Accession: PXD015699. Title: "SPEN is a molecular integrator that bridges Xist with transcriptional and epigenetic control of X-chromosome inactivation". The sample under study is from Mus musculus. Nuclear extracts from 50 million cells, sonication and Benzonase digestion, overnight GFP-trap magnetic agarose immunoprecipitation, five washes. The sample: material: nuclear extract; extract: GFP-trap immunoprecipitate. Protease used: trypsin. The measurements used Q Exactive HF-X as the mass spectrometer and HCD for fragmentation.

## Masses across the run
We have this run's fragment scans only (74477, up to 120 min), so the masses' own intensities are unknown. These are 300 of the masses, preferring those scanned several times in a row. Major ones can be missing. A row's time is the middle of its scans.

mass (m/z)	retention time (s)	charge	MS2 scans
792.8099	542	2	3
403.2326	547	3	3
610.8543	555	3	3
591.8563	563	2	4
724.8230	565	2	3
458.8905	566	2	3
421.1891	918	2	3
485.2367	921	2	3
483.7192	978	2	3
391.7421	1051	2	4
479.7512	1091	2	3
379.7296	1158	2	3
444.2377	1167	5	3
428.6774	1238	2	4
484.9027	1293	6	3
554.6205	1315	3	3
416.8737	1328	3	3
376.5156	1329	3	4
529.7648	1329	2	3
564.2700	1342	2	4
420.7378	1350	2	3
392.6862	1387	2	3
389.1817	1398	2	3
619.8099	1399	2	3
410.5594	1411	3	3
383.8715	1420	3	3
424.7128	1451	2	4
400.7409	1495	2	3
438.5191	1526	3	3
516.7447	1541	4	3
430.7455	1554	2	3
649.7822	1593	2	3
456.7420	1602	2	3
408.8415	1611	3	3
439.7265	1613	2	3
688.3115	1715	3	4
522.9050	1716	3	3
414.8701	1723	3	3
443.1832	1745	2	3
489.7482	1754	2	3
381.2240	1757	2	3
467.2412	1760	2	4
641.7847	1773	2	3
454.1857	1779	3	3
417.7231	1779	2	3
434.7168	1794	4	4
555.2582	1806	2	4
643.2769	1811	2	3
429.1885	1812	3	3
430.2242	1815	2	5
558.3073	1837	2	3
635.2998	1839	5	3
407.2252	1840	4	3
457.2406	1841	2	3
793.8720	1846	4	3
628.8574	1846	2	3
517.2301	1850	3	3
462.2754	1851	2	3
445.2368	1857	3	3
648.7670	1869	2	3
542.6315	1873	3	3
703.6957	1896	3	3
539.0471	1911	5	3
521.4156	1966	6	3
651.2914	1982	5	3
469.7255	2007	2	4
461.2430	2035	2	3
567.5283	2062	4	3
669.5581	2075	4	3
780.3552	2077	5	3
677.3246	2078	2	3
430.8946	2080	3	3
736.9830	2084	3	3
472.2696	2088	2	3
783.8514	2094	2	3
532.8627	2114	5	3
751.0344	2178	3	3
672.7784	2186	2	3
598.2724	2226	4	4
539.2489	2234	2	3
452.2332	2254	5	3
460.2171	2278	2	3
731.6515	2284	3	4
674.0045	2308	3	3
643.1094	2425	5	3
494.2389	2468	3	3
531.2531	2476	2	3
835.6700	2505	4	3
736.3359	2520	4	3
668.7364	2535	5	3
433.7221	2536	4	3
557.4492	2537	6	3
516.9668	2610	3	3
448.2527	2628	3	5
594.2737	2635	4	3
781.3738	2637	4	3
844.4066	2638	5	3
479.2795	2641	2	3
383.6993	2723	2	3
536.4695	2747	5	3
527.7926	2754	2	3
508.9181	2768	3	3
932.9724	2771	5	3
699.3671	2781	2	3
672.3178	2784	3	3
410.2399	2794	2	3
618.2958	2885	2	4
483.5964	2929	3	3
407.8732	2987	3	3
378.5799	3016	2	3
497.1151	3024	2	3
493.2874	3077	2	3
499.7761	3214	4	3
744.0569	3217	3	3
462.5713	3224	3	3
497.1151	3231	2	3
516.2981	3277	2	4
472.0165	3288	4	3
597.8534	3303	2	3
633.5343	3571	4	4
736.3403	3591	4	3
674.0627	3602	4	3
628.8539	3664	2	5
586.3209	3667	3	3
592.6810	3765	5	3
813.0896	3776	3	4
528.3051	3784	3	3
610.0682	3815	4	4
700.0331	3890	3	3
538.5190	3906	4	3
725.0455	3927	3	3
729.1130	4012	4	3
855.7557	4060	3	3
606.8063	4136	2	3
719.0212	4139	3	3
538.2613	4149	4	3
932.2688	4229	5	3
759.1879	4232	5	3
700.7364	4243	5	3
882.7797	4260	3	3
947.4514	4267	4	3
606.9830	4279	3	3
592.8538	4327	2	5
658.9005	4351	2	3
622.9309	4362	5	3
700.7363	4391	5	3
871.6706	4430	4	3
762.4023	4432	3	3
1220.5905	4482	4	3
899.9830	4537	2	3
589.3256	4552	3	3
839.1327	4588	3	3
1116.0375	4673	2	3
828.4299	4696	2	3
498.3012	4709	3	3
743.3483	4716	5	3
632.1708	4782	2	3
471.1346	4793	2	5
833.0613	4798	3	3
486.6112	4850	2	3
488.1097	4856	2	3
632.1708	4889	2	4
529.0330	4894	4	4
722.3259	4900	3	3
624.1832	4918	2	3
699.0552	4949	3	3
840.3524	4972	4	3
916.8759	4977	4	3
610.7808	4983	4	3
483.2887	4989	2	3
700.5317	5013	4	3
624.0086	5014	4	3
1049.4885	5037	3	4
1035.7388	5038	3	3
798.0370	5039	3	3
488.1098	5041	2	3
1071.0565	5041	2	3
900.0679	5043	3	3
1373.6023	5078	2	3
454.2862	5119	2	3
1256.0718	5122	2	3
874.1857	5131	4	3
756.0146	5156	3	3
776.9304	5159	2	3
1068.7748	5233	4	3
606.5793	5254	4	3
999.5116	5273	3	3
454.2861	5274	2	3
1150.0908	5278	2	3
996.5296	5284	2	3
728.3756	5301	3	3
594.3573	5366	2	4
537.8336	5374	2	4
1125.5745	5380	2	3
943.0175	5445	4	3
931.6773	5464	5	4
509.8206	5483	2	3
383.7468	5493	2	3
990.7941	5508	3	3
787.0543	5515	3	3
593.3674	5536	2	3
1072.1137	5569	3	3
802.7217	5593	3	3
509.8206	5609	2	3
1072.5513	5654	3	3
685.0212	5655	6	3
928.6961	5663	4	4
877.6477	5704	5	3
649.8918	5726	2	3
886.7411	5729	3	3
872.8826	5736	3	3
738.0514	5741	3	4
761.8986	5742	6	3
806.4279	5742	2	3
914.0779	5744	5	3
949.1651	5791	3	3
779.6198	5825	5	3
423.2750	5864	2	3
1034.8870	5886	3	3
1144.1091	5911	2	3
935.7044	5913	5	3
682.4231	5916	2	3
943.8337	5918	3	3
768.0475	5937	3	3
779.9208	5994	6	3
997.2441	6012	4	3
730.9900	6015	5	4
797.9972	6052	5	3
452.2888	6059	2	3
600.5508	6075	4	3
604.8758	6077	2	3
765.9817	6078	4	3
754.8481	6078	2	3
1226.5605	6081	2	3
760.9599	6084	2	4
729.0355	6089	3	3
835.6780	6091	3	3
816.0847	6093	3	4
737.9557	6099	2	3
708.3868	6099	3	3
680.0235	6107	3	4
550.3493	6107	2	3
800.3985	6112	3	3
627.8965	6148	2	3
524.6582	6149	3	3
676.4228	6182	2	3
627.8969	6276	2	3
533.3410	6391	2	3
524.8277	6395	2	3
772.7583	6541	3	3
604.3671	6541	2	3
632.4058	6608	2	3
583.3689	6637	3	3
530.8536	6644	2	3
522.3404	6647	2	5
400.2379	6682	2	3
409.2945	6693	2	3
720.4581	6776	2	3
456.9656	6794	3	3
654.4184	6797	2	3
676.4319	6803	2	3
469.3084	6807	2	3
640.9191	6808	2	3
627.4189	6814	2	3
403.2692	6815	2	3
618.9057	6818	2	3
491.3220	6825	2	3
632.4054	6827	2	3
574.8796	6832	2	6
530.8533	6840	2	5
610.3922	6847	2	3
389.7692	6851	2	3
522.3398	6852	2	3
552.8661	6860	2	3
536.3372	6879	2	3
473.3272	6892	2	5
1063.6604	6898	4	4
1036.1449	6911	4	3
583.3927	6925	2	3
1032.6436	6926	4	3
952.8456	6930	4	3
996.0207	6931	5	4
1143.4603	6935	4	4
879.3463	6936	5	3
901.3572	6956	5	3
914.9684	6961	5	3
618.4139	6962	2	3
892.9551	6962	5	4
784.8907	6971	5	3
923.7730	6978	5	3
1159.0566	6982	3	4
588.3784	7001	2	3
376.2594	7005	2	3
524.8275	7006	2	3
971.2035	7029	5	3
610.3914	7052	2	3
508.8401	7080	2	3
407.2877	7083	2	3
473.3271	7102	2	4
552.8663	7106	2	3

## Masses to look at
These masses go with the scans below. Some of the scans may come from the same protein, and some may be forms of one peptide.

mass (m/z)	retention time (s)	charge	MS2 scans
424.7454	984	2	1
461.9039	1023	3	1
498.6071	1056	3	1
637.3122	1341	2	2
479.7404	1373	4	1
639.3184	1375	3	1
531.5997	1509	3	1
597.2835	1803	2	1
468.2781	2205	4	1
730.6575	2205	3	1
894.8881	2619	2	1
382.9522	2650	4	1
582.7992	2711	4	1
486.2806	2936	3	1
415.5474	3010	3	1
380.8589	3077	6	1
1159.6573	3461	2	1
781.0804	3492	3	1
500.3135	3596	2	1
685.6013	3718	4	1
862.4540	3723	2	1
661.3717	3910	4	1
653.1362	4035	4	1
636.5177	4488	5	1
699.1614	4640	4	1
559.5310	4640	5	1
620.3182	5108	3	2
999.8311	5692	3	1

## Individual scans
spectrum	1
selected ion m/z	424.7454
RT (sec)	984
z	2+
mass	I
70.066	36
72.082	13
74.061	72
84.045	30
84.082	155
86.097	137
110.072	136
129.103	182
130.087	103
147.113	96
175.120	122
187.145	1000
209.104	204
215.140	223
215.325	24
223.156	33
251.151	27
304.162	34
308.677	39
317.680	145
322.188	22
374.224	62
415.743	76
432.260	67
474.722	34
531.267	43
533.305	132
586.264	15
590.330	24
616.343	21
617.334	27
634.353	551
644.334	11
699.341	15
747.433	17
Sequence: TLTTKER
Confidence in the match: very strong
Source protein: Pre-mRNA-processing-splicing factor 8 (Prpf8, Q99PV0)
Ion assignments: a_2 at 187.145, y_5 at 634.353, b_2 at 215.140, K-NH3 immonium at 84.082, y_5^2 at 317.680, L/I immonium at 86.097, y_4 at 533.305, y_1 at 175.120, prec-H2O^2 at 415.743, a_1 at 74.061, y_3 at 432.260, y_6^2 at 374.224, y_5-H2O^2 at 308.677, y_2 at 304.162, E-H2O immonium at 84.045, y_5-H2O at 616.343, y_6 at 747.433

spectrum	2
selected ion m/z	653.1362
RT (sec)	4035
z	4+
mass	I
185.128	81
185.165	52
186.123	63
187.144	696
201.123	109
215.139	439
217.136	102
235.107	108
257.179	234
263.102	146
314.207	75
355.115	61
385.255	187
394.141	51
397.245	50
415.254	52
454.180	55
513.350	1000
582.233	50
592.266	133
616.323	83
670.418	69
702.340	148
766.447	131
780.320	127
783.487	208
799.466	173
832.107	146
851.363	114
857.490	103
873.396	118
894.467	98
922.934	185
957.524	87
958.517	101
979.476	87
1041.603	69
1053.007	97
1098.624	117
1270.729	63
Sequence: TLVTLGKEDLSIKISDLGGGVPLRK
Confidence in the match: strong
Source protein: [Pyruvate dehydrogenase (acetyl-transferring)] kinase isozyme 3, mitochondrial (Pdk3, Q922H2)
Ion assignments: y_4 at 513.350, a_2 at 187.144, b_2 at 215.139, y_4^2 at 257.179, y_8 at 783.487, y_8-NH3 at 766.447, y_11 at 1098.624, int. VT at 201.123, b_16^2 at 857.490, b_9 at 957.524, b_3 at 314.207, y_20^2 at 1041.603, int. GK at 186.123, b_12 at 1270.729, b_4 at 415.254, b_4-H2O at 397.245

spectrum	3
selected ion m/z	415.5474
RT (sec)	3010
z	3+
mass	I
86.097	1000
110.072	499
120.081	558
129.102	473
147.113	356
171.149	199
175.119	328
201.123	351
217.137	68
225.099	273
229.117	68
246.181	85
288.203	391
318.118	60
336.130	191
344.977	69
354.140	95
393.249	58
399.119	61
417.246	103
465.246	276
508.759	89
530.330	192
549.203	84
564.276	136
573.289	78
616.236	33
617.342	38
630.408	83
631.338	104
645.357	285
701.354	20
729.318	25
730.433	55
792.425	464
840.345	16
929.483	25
Sequence: VESHFDLELR
Confidence in the match: very strong
Source protein: Pre-mRNA-processing-splicing factor 8 (Prpf8, Q99PV0)
Ion assignments: L/I immonium at 86.097, F immonium at 120.081, H immonium at 110.072, y_6 at 792.425, y_2 at 288.203, a_2 at 201.123, y_1 at 175.119, y_5 at 645.357, y_7^2 at 465.246, int. SH at 225.099, y_4 at 530.330, int. ESH-H2O at 336.130, y_9-H2O^2 at 564.276, y_3 at 417.246, int. ESH at 354.140, y_8^2 at 508.759, b_2 at 229.117, y_7 at 929.483

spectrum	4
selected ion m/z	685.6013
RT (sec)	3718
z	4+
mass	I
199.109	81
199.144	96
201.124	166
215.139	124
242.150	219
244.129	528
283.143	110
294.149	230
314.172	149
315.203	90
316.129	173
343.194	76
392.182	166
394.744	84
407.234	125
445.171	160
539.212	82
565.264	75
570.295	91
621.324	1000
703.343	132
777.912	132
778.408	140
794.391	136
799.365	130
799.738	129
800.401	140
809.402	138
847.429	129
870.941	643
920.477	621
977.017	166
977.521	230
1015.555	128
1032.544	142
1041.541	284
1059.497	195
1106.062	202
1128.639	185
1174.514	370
Sequence: TAAVWEEIVGESNDKLRGQSHWVK
Confidence in the match: strong
Source protein: Nucleoporin SEH1 (Seh1l, Q8R2U0)
Ion assignments: y_15^2 at 870.941, y_16^2 at 920.477, b_3 at 244.129, y_18^2 at 1041.541, y_17^2+i at 977.521, int. AAV at 242.150, y_19^2 at 1106.062, y_17^2 at 977.017, int. WEE at 445.171, y_18-H2O^2 at 1032.544, y_13^2+i at 778.408, y_13^2 at 777.912, y_20^3 at 799.738, a_4 at 315.203, b_4 at 343.194

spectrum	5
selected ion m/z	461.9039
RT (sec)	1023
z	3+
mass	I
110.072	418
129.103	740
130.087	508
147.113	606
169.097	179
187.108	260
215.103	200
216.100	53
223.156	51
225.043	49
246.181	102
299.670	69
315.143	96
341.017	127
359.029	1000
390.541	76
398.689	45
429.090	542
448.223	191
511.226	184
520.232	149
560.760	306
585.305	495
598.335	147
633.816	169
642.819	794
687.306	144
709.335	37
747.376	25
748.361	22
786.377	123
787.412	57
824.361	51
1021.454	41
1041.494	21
Sequence: VDSVRNDHGGTVK
Confidence in the match: strong
Source protein: Paired amphipathic helix protein Sin3a (Sin3a, Q60520)
Ion assignments: y_12^2 at 642.819, y_1-H2O at 129.103, y_1 at 147.113, y_1-NH3 at 130.087, y_11^2 at 585.305, H immonium at 110.072, b_11-H2O^2 at 560.760, a_2 at 187.108, b_2 at 215.103, y_12-H2O^2 at 633.816, y_6 at 598.335, b_7 at 786.377, y_2 at 246.181, y_11^3 at 390.541, y_6^2 at 299.670, int. GGT at 216.100

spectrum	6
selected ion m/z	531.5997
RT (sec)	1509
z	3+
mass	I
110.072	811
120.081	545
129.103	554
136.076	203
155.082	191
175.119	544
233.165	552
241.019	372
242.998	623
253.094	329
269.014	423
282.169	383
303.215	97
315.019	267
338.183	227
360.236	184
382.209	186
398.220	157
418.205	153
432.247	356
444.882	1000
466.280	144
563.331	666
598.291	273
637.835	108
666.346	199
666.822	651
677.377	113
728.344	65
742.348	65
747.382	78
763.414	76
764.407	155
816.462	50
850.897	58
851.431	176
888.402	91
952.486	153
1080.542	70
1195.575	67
Sequence: FIHDQTSSNPKYR
Confidence in the match: very strong
Source protein: Tricarboxylate transport protein, mitochondrial (Slc25a1, Q8JZU2)
Ion assignments: y_11^3 at 444.882, H immonium at 110.072, y_4 at 563.331, y_11^2 at 666.822, a_2 at 233.165, F immonium at 120.081, y_1 at 175.119, y_4^2 at 282.169, int. HD at 253.094, y_10^2 at 598.291, y_2 at 338.183, Y immonium at 136.076, y_7 at 851.431, b_3 at 398.220, y_6 at 764.407, y_8 at 952.486, y_3 at 466.280, y_5 at 677.377, y_6-NH3 at 747.382, y_9 at 1080.542, y_10 at 1195.575, b_6 at 742.348

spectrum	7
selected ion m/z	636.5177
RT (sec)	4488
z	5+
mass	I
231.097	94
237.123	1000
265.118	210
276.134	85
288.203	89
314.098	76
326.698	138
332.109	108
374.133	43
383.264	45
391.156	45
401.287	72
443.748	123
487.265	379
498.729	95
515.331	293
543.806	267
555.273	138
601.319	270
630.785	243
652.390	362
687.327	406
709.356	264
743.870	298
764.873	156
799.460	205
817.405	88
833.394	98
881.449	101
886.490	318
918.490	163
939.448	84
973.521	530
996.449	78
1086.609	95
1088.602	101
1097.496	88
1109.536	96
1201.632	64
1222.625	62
Sequence: TYTETINHHYLLFQDTDLSSFHNLLR
Confidence in the match: very strong
Source protein: General transcription factor 3C polypeptide 2 (Gtf3c2, Q8BL74)
Ion assignments: a_2 at 237.123, y_8 at 973.521, b_11^2 at 687.327, y_8^2 at 487.265, y_5 at 652.390, y_7 at 886.490, b_12^2 at 743.870, y_4 at 515.331, y_10^2 at 601.319, y_9^2 at 543.806, y_12^2 at 709.356, b_10^2 at 630.785, b_2 at 265.118, y_6 at 799.460, y_13-NH3^2 at 764.873, y_5^2 at 326.698, y_7^2 at 443.748, int. DTD at 332.109, y_9 at 1086.609, int. TE at 231.097, y_2 at 288.203, b_13^2 at 817.405, b_9 at 1097.496, int. FQ at 276.134, int. DTD-H2O at 314.098, y_3 at 401.287, y_10 at 1201.632

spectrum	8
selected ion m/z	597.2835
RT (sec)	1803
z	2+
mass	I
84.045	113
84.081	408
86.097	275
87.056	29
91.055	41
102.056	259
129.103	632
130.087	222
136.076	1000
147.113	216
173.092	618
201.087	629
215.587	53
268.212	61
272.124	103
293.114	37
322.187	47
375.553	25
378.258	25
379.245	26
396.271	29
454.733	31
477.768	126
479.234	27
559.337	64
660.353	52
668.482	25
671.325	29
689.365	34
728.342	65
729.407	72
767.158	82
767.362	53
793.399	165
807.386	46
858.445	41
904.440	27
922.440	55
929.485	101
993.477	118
Sequence: AEAESM[+15.9949]YQIK[+8.0142]
Confidence in the match: very strong
Ion assignments: Y immonium at 136.076, b_2 at 201.087, a_2 at 173.092, L/I immonium at 86.097, E immonium at 102.056, y_6 at 793.399, y_8 at 993.477, E-H2O immonium at 84.045, b_3 at 272.124, y_8-CH4SO at 929.485, y_6-CH4SO at 729.407, y_4 at 559.337, y_2 at 268.212, y_7 at 922.440, y_7-CH4SO at 858.445, y_3 at 396.271, y_7-H2O at 904.440, y_3-NH3 at 379.245, y_3-H2O at 378.258

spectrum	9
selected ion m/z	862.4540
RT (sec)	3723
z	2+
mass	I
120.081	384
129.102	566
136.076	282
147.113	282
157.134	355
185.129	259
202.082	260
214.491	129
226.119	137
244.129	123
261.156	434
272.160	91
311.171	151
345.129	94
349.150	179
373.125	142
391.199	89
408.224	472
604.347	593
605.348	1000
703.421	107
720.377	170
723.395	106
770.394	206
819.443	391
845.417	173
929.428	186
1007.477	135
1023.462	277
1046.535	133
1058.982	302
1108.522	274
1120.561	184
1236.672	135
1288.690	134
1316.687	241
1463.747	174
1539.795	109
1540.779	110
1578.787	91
Sequence: ALSSESFERLPVFNK
Confidence in the match: very strong
Source protein: [Pyruvate dehydrogenase (acetyl-transferring)] kinase isozyme 3, mitochondrial (Pdk3, Q922H2)
Ion assignments: y_5 at 604.347, y_1-H2O at 129.102, y_3 at 408.224, y_2 at 261.156, F immonium at 120.081, a_2 at 157.134, y_1 at 147.113, b_2 at 185.129, b_12 at 1316.687, y_13^2 at 770.394, b_10 at 1120.561, b_13 at 1463.747, b_9 at 1007.477, y_10 at 1236.672, a_12 at 1288.690, y_2-NH3 at 244.129, y_13 at 1539.795, b_3 at 272.160, y_3-NH3 at 391.199

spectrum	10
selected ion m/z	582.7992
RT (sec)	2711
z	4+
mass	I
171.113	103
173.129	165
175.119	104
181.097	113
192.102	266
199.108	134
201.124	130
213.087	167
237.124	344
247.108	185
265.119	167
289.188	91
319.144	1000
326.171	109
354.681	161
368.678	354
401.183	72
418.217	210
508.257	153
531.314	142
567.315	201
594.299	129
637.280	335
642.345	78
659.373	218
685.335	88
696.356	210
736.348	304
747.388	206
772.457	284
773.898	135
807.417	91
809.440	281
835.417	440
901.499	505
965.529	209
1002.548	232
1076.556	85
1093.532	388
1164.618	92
Sequence: NRHNDVVPTMAQGVIEYKEK
Confidence in the match: strong
Source protein: [Pyruvate dehydrogenase (acetyl-transferring)] kinase isozyme 3, mitochondrial (Pdk3, Q922H2)
Ion assignments: b_5^2 at 319.144, b_7 at 835.417, b_6^2 at 368.678, b_5 at 637.280, b_6 at 736.348, y_6 at 809.440, b_7^2 at 418.217, y_5 at 696.356, y_8 at 965.529, y_13^2 at 747.388, y_4 at 567.315, b_9-H2O^2 at 508.257, int. PT at 199.108, int. PT-H2O at 181.097, int. PT-CO at 171.113, y_10 at 1164.618, a_7 at 807.417, y_9-NH3 at 1076.556, int. PTMA at 401.183

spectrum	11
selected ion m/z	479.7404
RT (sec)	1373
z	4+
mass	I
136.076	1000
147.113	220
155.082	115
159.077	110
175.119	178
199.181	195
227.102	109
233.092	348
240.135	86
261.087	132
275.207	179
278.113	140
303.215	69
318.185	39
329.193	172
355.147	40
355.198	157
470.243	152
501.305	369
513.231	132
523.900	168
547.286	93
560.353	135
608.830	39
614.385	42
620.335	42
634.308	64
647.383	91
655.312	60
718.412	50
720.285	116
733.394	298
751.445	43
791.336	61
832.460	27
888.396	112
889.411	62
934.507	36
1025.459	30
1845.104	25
Sequence: YNPTSHHAAADHIPEKK
Confidence in the match: strong
Source protein: Inhibitor of growth protein 3 (Ing3, Q8VEK6)
Ion assignments: Y immonium at 136.076, y_4 at 501.305, y_1 at 147.113, y_2 at 275.207, int. PEK at 355.198, b_2 at 278.113, b_2-NH3 at 261.087, y_6 at 751.445, y_5 at 614.385, y_11^2 at 608.830

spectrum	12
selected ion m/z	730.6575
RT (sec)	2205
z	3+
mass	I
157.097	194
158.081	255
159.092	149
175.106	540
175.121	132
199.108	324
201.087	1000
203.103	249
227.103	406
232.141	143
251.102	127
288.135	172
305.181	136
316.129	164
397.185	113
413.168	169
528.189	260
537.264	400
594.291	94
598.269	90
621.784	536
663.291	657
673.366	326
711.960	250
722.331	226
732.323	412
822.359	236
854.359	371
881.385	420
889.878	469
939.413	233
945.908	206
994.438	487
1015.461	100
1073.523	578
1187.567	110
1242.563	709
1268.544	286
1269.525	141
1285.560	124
Sequence: TTPEADDWSNPSSEPRDASK
Confidence in the match: strong
Source protein: [Pyruvate dehydrogenase (acetyl-transferring)] kinase isozyme 3, mitochondrial (Pdk3, Q922H2)
Ion assignments: y_18^3 at 663.291, y_10 at 1073.523, a_2 at 175.106, y_18^2 at 994.438, y_16^2 at 881.385, y_10^2 at 537.264, y_6 at 673.366, b_2 at 203.103, y_13-NH3^2 at 722.331, y_17^2 at 945.908, int. PEAD at 413.168, W immonium at 159.092, y_3 at 305.181, y_11 at 1187.567, y_11^2 at 594.291

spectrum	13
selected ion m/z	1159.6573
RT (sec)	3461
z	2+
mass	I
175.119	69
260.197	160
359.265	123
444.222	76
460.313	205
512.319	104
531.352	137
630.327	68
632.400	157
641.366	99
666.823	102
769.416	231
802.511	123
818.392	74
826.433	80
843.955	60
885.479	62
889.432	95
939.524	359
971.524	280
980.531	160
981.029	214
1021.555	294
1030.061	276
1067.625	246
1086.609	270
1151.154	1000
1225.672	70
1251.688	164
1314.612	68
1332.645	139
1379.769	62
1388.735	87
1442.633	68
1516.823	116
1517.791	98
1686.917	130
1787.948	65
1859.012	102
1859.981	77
Sequence: EIIREQGLKGTYQGLTATVLK
Confidence in the match: very strong
Source protein: Tricarboxylate transport protein, mitochondrial (Slc25a1, Q8JZU2)
Ion assignments: prec-NH3^2 at 1151.154, b_8 at 939.524, b_19-NH3^2 at 1021.555, b_18-H2O^2 at 971.524, b_19^2 at 1030.061, b_20^2 at 1086.609, b_9 at 1067.625, b_6 at 769.416, b_18^2+i at 981.029, y_4 at 460.313, y_12 at 1251.688, b_18^2 at 980.531, y_2 at 260.197, y_6 at 632.400, y_5 at 531.352, b_15 at 1686.917, y_3 at 359.265, y_8 at 802.511, b_13 at 1516.823, b_4 at 512.319, b_17 at 1859.012, b_5 at 641.366, b_12 at 1388.735, b_7 at 826.433, b_11 at 1225.672, b_16 at 1787.948, y_13 at 1379.769, b_16-H2O^2 at 885.479, b_15^2 at 843.955

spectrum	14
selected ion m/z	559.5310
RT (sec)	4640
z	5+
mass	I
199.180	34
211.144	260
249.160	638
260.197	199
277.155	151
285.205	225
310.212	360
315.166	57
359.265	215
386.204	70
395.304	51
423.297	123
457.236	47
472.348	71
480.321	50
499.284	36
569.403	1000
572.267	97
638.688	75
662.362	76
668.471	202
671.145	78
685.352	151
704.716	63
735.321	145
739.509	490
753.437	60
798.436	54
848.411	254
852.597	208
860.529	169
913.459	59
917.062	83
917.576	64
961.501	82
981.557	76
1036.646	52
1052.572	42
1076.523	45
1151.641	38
Sequence: IYADKAADIIDGLRKNPSIAVPIVLK
Confidence in the match: strong
Source protein: Paired amphipathic helix protein Sin3a (Sin3a, Q60520)
Ion assignments: y_5 at 569.403, a_2 at 249.160, y_7 at 739.509, int. VPI at 310.212, int. PI at 211.144, b_8 at 848.411, y_5^2 at 285.205, y_3 at 359.265, y_8 at 852.597, y_6 at 668.471, y_2 at 260.197, y_16^2 at 860.529, b_2 at 277.155, int. PIVL at 423.297, y_17^2 at 917.062, b_9 at 961.501, y_4 at 472.348, int. ADKA at 386.204, int. ADK at 315.166

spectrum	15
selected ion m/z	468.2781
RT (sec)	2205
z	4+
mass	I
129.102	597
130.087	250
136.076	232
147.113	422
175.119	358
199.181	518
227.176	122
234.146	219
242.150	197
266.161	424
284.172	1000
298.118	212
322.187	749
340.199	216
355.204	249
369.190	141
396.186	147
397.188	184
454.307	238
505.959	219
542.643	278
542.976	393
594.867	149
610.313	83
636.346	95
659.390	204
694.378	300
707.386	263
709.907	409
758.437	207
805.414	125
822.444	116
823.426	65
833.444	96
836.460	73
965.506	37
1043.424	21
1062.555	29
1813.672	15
Sequence: LLQPTEAPRKPANPPIK
Confidence in the match: strong
Source protein: ATPase MORC2A (Morc2a, Q69ZX6)
Ion assignments: y_1-H2O at 129.102, a_2 at 199.181, y_1 at 147.113, y_13^2 at 709.907, y_1-NH3 at 130.087, y_4 at 454.307, y_14^3 at 505.959, y_14^2 at 758.437, y_12^2 at 659.390, y_11^2 at 594.867, b_2 at 227.176, b_8-NH3 at 833.444

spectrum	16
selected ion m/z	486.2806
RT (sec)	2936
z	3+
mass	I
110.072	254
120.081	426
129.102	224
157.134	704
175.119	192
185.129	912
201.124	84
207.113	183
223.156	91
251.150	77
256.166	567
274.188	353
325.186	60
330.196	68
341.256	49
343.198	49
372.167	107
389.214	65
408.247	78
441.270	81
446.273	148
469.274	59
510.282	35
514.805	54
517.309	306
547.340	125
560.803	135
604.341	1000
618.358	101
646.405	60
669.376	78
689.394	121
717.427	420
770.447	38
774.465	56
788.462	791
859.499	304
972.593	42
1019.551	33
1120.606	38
Sequence: SFHILAVATKDVR
Confidence in the match: very strong
Source protein: Nucleoporin SEH1 (Seh1l, Q8R2U0)
Ion assignments: y_7 at 788.462, F immonium at 120.081, y_2 at 274.188, y_4 at 517.309, y_8 at 859.499, H immonium at 110.072, y_1 at 175.119, a_2 at 207.113, y_6 at 689.394, b_3 at 372.167, y_5 at 618.358, b_6 at 669.376, y_11^3 at 408.247, y_3 at 389.214, int. KDV at 343.198, y_9 at 972.593, y_7-H2O at 770.447
Likely also present: LAALSASLAR, charge 2, m/z 486.80; its peaks: b_2 at 185.129, b_3 at 256.166, y_4 at 446.273, y_6 at 604.341, y_7 at 717.427

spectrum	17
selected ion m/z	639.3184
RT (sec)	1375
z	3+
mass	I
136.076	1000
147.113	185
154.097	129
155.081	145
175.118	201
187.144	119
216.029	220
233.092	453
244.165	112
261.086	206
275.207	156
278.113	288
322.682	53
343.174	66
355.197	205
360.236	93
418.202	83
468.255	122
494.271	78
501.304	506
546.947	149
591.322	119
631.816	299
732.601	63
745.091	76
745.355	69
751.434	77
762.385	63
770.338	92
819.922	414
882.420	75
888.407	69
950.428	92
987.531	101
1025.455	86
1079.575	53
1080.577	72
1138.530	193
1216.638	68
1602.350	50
Same neutral mass as scan 11, in a different charge state and at about the same time. Shared peaks include that scan's b_2, y_1, y_2, y_4 and y_6.
Sequence: YNPTSHHAAADHIPEKK
Confidence in the match: strong
Source protein: Inhibitor of growth protein 3 (Ing3, Q8VEK6)
Ion assignments: Y immonium at 136.076, y_4 at 501.304, y_15^2 at 819.922, b_2 at 278.113, b_2-NH3 at 261.086, int. PEK at 355.197, y_1 at 147.113, y_2 at 275.207, y_15^3 at 546.947, y_6 at 751.434, y_10+i at 1080.577, y_11 at 1216.638, y_14-H2O^2 at 762.385, y_10 at 1079.575

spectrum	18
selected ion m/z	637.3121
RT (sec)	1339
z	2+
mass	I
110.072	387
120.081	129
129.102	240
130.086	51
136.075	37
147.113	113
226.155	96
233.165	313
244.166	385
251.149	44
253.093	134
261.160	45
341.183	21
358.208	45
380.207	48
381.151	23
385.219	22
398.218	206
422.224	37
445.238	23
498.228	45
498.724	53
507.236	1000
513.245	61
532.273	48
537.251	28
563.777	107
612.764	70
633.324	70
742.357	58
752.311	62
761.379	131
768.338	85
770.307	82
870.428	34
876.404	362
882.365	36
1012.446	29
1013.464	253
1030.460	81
Relative to scan 6, this peptide measures about 319.17 Da lighter. Shared peaks include scan 6's b_3 and b_6. Moved by the same mass: scan 6's y_3 to 147.113 (y_1 here), y_4 to 244.166 (y_2 here), y_5 to 358.208 (y_3 here), y_6 to 445.238 (y_4 here), y_7 to 532.273 (y_5 here).
Sequence: FIHDQTSSNPK
Confidence in the match: very strong
Source protein: Tricarboxylate transport protein, mitochondrial (Slc25a1, Q8JZU2)
Ion assignments: y_9^2 at 507.236, H immonium at 110.072, y_2 at 244.166, y_8 at 876.404, a_2 at 233.165, y_9 at 1013.464, y_1-H2O at 129.102, b_3 at 398.218, int. HD at 253.093, y_7 at 761.379, F immonium at 120.081, y_1 at 147.113, y_10^2 at 563.777, y_2-H2O at 226.155, b_9 at 1030.460, y_6 at 633.324, b_4 at 513.245, b_6 at 742.357, y_9-NH3^2 at 498.724, y_1-NH3 at 130.086, b_3-H2O at 380.207, y_5 at 532.273, b_2 at 261.160, y_3 at 358.208, y_9-H2O^2 at 498.228, int. IH at 251.149, b_9-H2O at 1012.446, y_4 at 445.238, int. HDQ at 381.151, y_3-NH3 at 341.183

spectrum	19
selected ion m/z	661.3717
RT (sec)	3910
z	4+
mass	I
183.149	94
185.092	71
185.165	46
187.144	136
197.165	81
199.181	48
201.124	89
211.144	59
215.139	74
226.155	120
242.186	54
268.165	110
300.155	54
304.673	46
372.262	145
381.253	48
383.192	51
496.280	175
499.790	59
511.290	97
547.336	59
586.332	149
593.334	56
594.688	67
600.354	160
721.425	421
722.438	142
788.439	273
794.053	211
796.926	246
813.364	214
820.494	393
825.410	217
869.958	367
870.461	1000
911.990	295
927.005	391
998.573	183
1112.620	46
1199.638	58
Sequence: KPPSTPLVPGLLDQSNPLSTPMPKK
Confidence in the match: strong
Source protein: General transcription factor 3C polypeptide 2 (Gtf3c2, Q8BL74)
Ion assignments: b_7 at 721.425, b_8 at 820.494, y_17^2 at 911.990, y_7 at 788.439, y_9 at 998.573, int. PSTPL at 496.280, y_5 at 600.354, y_3 at 372.262, b_2 at 226.155, int. PGL at 268.165, b_5 at 511.290, y_9^2 at 499.790, y_11 at 1199.638, int. PPSTPL at 593.334, int. PPST at 383.192, int. PGLL at 381.253, b_6^2 at 304.673, y_10 at 1112.620

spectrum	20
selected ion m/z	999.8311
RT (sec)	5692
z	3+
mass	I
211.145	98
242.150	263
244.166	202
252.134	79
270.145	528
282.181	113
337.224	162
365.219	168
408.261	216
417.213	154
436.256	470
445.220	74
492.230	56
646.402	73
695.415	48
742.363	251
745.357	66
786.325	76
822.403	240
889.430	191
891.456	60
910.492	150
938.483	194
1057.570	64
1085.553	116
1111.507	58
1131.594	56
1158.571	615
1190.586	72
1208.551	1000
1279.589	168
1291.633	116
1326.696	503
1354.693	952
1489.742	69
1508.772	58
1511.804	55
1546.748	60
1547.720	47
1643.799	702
Sequence: [+42.0106]-AGVFPYRGPGNPVPGPLAPLPDYMSEEK
Confidence in the match: strong
Source protein: Pre-mRNA-processing-splicing factor 8 (Prpf8, Q99PV0)
Ion assignments: y_10 at 1208.551, b_13 at 1354.693, y_15 at 1643.799, b_11 at 1158.571, b_3 at 270.145, a_13 at 1326.696, int. PGPLA at 436.256, a_3 at 242.150, y_15^2 at 822.403, int. PGPL at 365.219, y_11 at 1279.589, b_4 at 417.213, int. PLA at 282.181, int. PL at 211.145, b_3-H2O at 252.134, y_14 at 1546.748, b_15 at 1508.772, y_9 at 1111.507, y_4 at 492.230

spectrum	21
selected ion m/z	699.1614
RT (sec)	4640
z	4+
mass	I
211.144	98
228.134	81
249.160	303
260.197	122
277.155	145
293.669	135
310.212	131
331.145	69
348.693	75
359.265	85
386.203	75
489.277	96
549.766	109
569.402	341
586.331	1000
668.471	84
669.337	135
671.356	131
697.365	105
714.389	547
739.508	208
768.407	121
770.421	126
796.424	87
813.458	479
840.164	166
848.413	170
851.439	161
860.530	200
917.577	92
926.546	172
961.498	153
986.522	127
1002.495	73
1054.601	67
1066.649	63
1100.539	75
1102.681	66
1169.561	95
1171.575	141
The same neutral mass as scan 14, at another charge and at about the same time. Recurring here: that scan's b_8, b_9, y_2, y_3, y_5, y_6, y_7 and y_16^2.
Sequence: IYADKAADIIDGLRKNPSIAVPIVLK
Confidence in the match: strong
Source protein: Paired amphipathic helix protein Sin3a (Sin3a, Q60520)
Ion assignments: b_15-H2O^2 at 813.458, y_5 at 569.402, a_2 at 249.160, y_7 at 739.508, y_16^2 at 860.530, b_8 at 848.413, b_9 at 961.498, b_2 at 277.155, b_13-H2O^2 at 671.356, int. VPI at 310.212, y_2 at 260.197, y_3 at 359.265, y_6 at 668.471, int. ADKA at 386.203, y_20^2 at 1066.649

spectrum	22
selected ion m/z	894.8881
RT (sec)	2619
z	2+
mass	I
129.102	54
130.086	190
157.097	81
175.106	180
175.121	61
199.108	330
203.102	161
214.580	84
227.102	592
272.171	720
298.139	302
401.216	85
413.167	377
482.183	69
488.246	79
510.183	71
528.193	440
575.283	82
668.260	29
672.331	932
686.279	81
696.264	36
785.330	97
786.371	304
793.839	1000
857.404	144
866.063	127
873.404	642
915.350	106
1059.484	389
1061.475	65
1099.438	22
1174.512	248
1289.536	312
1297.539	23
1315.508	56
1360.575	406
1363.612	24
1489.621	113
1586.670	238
Relative to scan 12, the neutral mass is about 401.19 Da lighter. The peaks in common include that scan's b_2. Moved by the same mass, divided by the ion's charge: that scan's y_6 to 272.171 (y_2 here), y_10 to 672.331 (y_6 here), y_11 to 786.371 (y_7 here), y_18^2 to 793.839 (y_14^2 here).
Sequence: TTPEADDWSNPSSEPR
Confidence in the match: very strong
Source protein: [Pyruvate dehydrogenase (acetyl-transferring)] kinase isozyme 3, mitochondrial (Pdk3, Q922H2)
Ion assignments: y_14^2 at 793.839, y_6 at 672.331, y_2 at 272.171, y_8 at 873.404, int. PE at 227.102, int. PEADD at 528.193, y_12 at 1360.575, y_9 at 1059.484, int. PEAD at 413.167, int. TP at 199.108, y_11 at 1289.536, y_7 at 786.371, int. PEA at 298.139, y_10 at 1174.512, y_14 at 1586.670, a_2 at 175.106, b_2 at 203.102, y_13 at 1489.621, y_14-NH3^2 at 785.330, y_3 at 401.216, y_5 at 575.283, y_4 at 488.246, y_1 at 175.121, b_10-H2O at 1099.438

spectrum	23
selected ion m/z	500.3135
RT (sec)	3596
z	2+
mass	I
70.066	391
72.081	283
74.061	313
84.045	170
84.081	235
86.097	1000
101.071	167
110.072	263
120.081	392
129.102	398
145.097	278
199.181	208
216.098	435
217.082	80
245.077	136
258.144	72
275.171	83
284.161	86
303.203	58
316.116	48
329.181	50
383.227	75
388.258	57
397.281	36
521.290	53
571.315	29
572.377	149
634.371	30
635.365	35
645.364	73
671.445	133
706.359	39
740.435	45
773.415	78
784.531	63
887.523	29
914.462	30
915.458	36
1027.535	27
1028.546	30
Sequence: TNIVALLQK
Confidence in the match: very strong
Source protein: ATPase MORC2A (Morc2a, Q69ZX6)
Ion assignments: L/I immonium at 86.097, b_2 at 216.098, y_1-H2O at 129.102, a_1 at 74.061, V immonium at 72.081, K-NH3 immonium at 84.081, Q-NH3 immonium at 84.045, Q immonium at 101.071, y_5 at 572.377, y_6 at 671.445, y_2 at 275.171, y_2-NH3 at 258.144, y_7 at 784.531, y_3 at 388.258, b_3 at 329.181, int. IVAL at 397.281

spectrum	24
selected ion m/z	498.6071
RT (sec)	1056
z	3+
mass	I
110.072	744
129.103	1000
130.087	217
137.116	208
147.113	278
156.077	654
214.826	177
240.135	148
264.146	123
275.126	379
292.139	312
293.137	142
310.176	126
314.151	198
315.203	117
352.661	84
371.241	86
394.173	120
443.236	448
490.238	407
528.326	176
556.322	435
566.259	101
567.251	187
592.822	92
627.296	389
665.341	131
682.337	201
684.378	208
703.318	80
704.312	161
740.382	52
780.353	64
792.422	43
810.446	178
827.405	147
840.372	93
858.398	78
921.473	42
Sequence: RQTGIQKEDKYK
Confidence in the match: very strong
Source protein: Paired amphipathic helix protein Sin3a (Sin3a, Q60520)
Ion assignments: y_1-H2O at 129.103, b_4 at 443.236, b_5 at 556.322, y_1 at 147.113, y_1-NH3 at 130.087, b_6 at 684.378, y_5 at 682.337, y_6 at 810.446, a_5 at 528.326, b_11-H2O^2 at 665.341, y_2 at 310.176, b_10^2 at 592.822, y_6-H2O at 792.422, y_7-NH3 at 921.473

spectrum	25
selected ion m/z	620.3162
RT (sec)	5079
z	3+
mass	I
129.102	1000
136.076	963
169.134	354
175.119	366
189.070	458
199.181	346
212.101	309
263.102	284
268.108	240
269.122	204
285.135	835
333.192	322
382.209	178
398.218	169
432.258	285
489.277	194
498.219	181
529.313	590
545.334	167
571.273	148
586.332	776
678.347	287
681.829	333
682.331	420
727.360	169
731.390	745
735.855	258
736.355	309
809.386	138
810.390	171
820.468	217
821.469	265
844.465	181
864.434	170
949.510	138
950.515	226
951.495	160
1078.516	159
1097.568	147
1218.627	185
Sequence: GMAPNGLPNYIMAPVWK
Confidence in the match: strong
Source protein: General transcription factor 3C polypeptide 2 (Gtf3c2, Q8BL74)
Ion assignments: y_1-H2O at 129.102, Y immonium at 136.076, y_6 at 731.390, y_4 at 529.313, b_2 at 189.070, y_2 at 333.192, y_3 at 432.258, int. PNG at 269.122, y_10 at 1218.627, y_7 at 844.465, int. PNGL at 382.209
Likely also present: FHLDLTHPVEDGIFDSGNFEQFLREK, charge 5, m/z 618.90; its peaks: b_2 at 285.135, b_3 at 398.218, y_6 at 820.468, b_7 at 864.434, y_7 at 949.510

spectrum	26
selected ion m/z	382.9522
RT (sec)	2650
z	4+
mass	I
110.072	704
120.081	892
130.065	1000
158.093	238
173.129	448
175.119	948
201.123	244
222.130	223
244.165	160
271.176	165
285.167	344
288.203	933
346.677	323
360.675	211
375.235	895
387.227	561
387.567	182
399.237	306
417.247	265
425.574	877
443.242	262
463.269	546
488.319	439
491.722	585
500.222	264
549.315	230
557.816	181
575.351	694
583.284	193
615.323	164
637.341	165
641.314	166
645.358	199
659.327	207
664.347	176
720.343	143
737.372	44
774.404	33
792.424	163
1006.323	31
Against scan 3, the neutral mass is about 284.16 Da heavier. The peaks in common include scan 3's y_1, y_2, y_3, y_5 and y_6.
Sequence: QRVESHFDLELR
Confidence in the match: very strong
Source protein: Pre-mRNA-processing-splicing factor 8 (Prpf8, Q99PV0)
Ion assignments: y_1 at 175.119, y_2 at 288.203, F immonium at 120.081, H immonium at 110.072, b_8-NH3^2 at 491.722, b_2 at 285.167, y_3-H2O at 399.237, y_3 at 417.247, y_1-NH3 at 158.093, b_6-NH3^2 at 360.675, y_5 at 645.358, b_5-NH3 at 583.284, y_2-NH3 at 271.176, y_6 at 792.424, b_6-NH3 at 720.343, b_6 at 737.372
Likely also present: RQWTSLSLR, charge 3, m/z 382.88; its peaks: y_3 at 375.235, y_4 at 488.319, y_5 at 575.351, b_5 at 659.327

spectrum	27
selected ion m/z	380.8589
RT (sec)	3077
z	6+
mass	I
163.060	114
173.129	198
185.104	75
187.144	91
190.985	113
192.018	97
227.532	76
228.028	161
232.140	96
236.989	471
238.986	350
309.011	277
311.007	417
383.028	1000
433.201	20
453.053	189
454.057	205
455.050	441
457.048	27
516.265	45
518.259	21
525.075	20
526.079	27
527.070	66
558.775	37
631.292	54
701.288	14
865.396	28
Sequence: SIAADHKDLIHDVSFDFHGR
Confidence in the match: strong
Source protein: Nucleoporin SEH1 (Seh1l, Q8R2U0)
Ion assignments: a_2 at 173.129, y_2 at 232.140, y_3^2 at 185.104, y_5 at 631.292, y_4 at 516.265, y_7 at 865.396, y_7^2 at 433.201

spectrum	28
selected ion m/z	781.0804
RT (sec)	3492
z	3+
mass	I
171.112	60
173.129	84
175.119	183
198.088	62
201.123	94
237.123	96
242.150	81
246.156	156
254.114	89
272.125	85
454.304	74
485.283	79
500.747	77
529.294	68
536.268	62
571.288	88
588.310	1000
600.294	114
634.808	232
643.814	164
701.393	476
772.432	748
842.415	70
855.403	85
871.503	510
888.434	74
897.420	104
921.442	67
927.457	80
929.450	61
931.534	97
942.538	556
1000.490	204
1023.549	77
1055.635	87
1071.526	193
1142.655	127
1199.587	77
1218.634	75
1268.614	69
Sequence: IQRMPSESAAQSLAVALPSQTR
Confidence in the match: very strong
Source protein: Pleiotropic regulator 1 (Plrg1, Q922V4)
Ion assignments: y_5 at 588.310, y_7 at 772.432, y_9 at 942.538, y_8 at 871.503, y_6 at 701.393, b_12-H2O^2 at 634.808, b_9 at 1000.490, b_10 at 1071.526, y_1 at 175.119, b_12^2 at 643.814, y_11 at 1142.655, b_11^2 at 600.294, y_4-H2O^2 at 237.123, int. SL at 201.123, y_5-NH3 at 571.288, y_10 at 1055.635, int. SL-CO at 173.129, b_2 at 242.150, b_11 at 1199.587, b_9^2 at 500.747, b_7 at 842.415, b_12-H2O at 1268.614, b_4 at 529.294, b_10^2 at 536.268, b_8 at 929.450, int. AV at 171.112

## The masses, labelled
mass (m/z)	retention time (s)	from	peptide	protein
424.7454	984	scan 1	TLTTKER	Prpf8
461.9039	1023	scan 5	VDSVRNDHGGTVK	Sin3a
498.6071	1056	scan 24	RQTGIQKEDKYK	Sin3a
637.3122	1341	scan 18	FIHDQTSSNPK	Slc25a1
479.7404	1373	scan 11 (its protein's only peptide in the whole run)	YNPTSHHAAADHIPEKK	Ing3 (rests on one peptide)
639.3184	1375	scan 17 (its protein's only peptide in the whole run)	YNPTSHHAAADHIPEKK	Ing3 (rests on one peptide)
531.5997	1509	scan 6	FIHDQTSSNPKYR	Slc25a1
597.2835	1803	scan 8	AEAESM[+15.9949]YQIK[+8.0142]	-
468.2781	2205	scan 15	LLQPTEAPRKPANPPIK	Morc2a
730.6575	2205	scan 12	TTPEADDWSNPSSEPRDASK	Pdk3
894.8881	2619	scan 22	TTPEADDWSNPSSEPR	Pdk3
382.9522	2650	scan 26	QRVESHFDLELR	Prpf8
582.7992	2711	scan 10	NRHNDVVPTMAQGVIEYKEK	Pdk3
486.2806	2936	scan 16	SFHILAVATKDVR	Seh1l
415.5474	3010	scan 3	VESHFDLELR	Prpf8
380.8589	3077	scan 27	SIAADHKDLIHDVSFDFHGR	Seh1l
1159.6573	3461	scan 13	EIIREQGLKGTYQGLTATVLK	Slc25a1
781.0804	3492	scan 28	IQRMPSESAAQSLAVALPSQTR	Plrg1
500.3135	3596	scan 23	TNIVALLQK	Morc2a
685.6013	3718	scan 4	TAAVWEEIVGESNDKLRGQSHWVK	Seh1l
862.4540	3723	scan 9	ALSSESFERLPVFNK	Pdk3
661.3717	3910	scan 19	KPPSTPLVPGLLDQSNPLSTPMPKK	Gtf3c2
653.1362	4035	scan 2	TLVTLGKEDLSIKISDLGGGVPLRK	Pdk3
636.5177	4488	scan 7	TYTETINHHYLLFQDTDLSSFHNLLR	Gtf3c2
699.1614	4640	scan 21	IYADKAADIIDGLRKNPSIAVPIVLK	Sin3a
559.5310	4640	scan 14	IYADKAADIIDGLRKNPSIAVPIVLK	Sin3a
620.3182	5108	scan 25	GMAPNGLPNYIMAPVWK	Gtf3c2
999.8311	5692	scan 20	[+42.0106]-AGVFPYRGPGNPVPGPLAPLPDYMSEEK	Prpf8

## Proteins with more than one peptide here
- Scans 1, 3, 20 and 26: 4 peptides of Pre-mRNA-processing-splicing factor 8 (Prpf8, Q99PV0). These scans cover residues 2-29, 529-535 and 675-686 of its 2335 residues.
- Scans 2, 9, 10, 12 and 22: 5 peptides of [Pyruvate dehydrogenase (acetyl-transferring)] kinase isozyme 3, mitochondrial (Pdk3, Q922H2). These scans cover residues 117-136, 272-296, 360-374 and 382-401 of its 415 residues.
- Scans 4, 16 and 27: 3 peptides of Nucleoporin SEH1 (Seh1l, Q8R2U0). These scans cover residues 6-25, 82-105 and 234-246 of its 360 residues.
- Scans 5, 14, 21 and 24: 3 peptides of Paired amphipathic helix protein Sin3a (Sin3a, Q60520). These scans cover residues 397-409, 673-698 and 801-812 of its 1274 residues.
- Scans 6, 13 and 18: 3 peptides of Tricarboxylate transport protein, mitochondrial (Slc25a1, Q8JZU2). These scans cover residues 150-162 and 170-190 of its 311 residues.
- Scans 7, 19 and 25: 3 peptides of General transcription factor 3C polypeptide 2 (Gtf3c2, Q8BL74). These scans cover residues 116-140, 289-305 and 782-807 of its 907 residues.
- Scans 15 and 23: 2 peptides of ATPase MORC2A (Morc2a, Q69ZX6). These scans cover residues 665-681 and 997-1005 of its 1030 residues.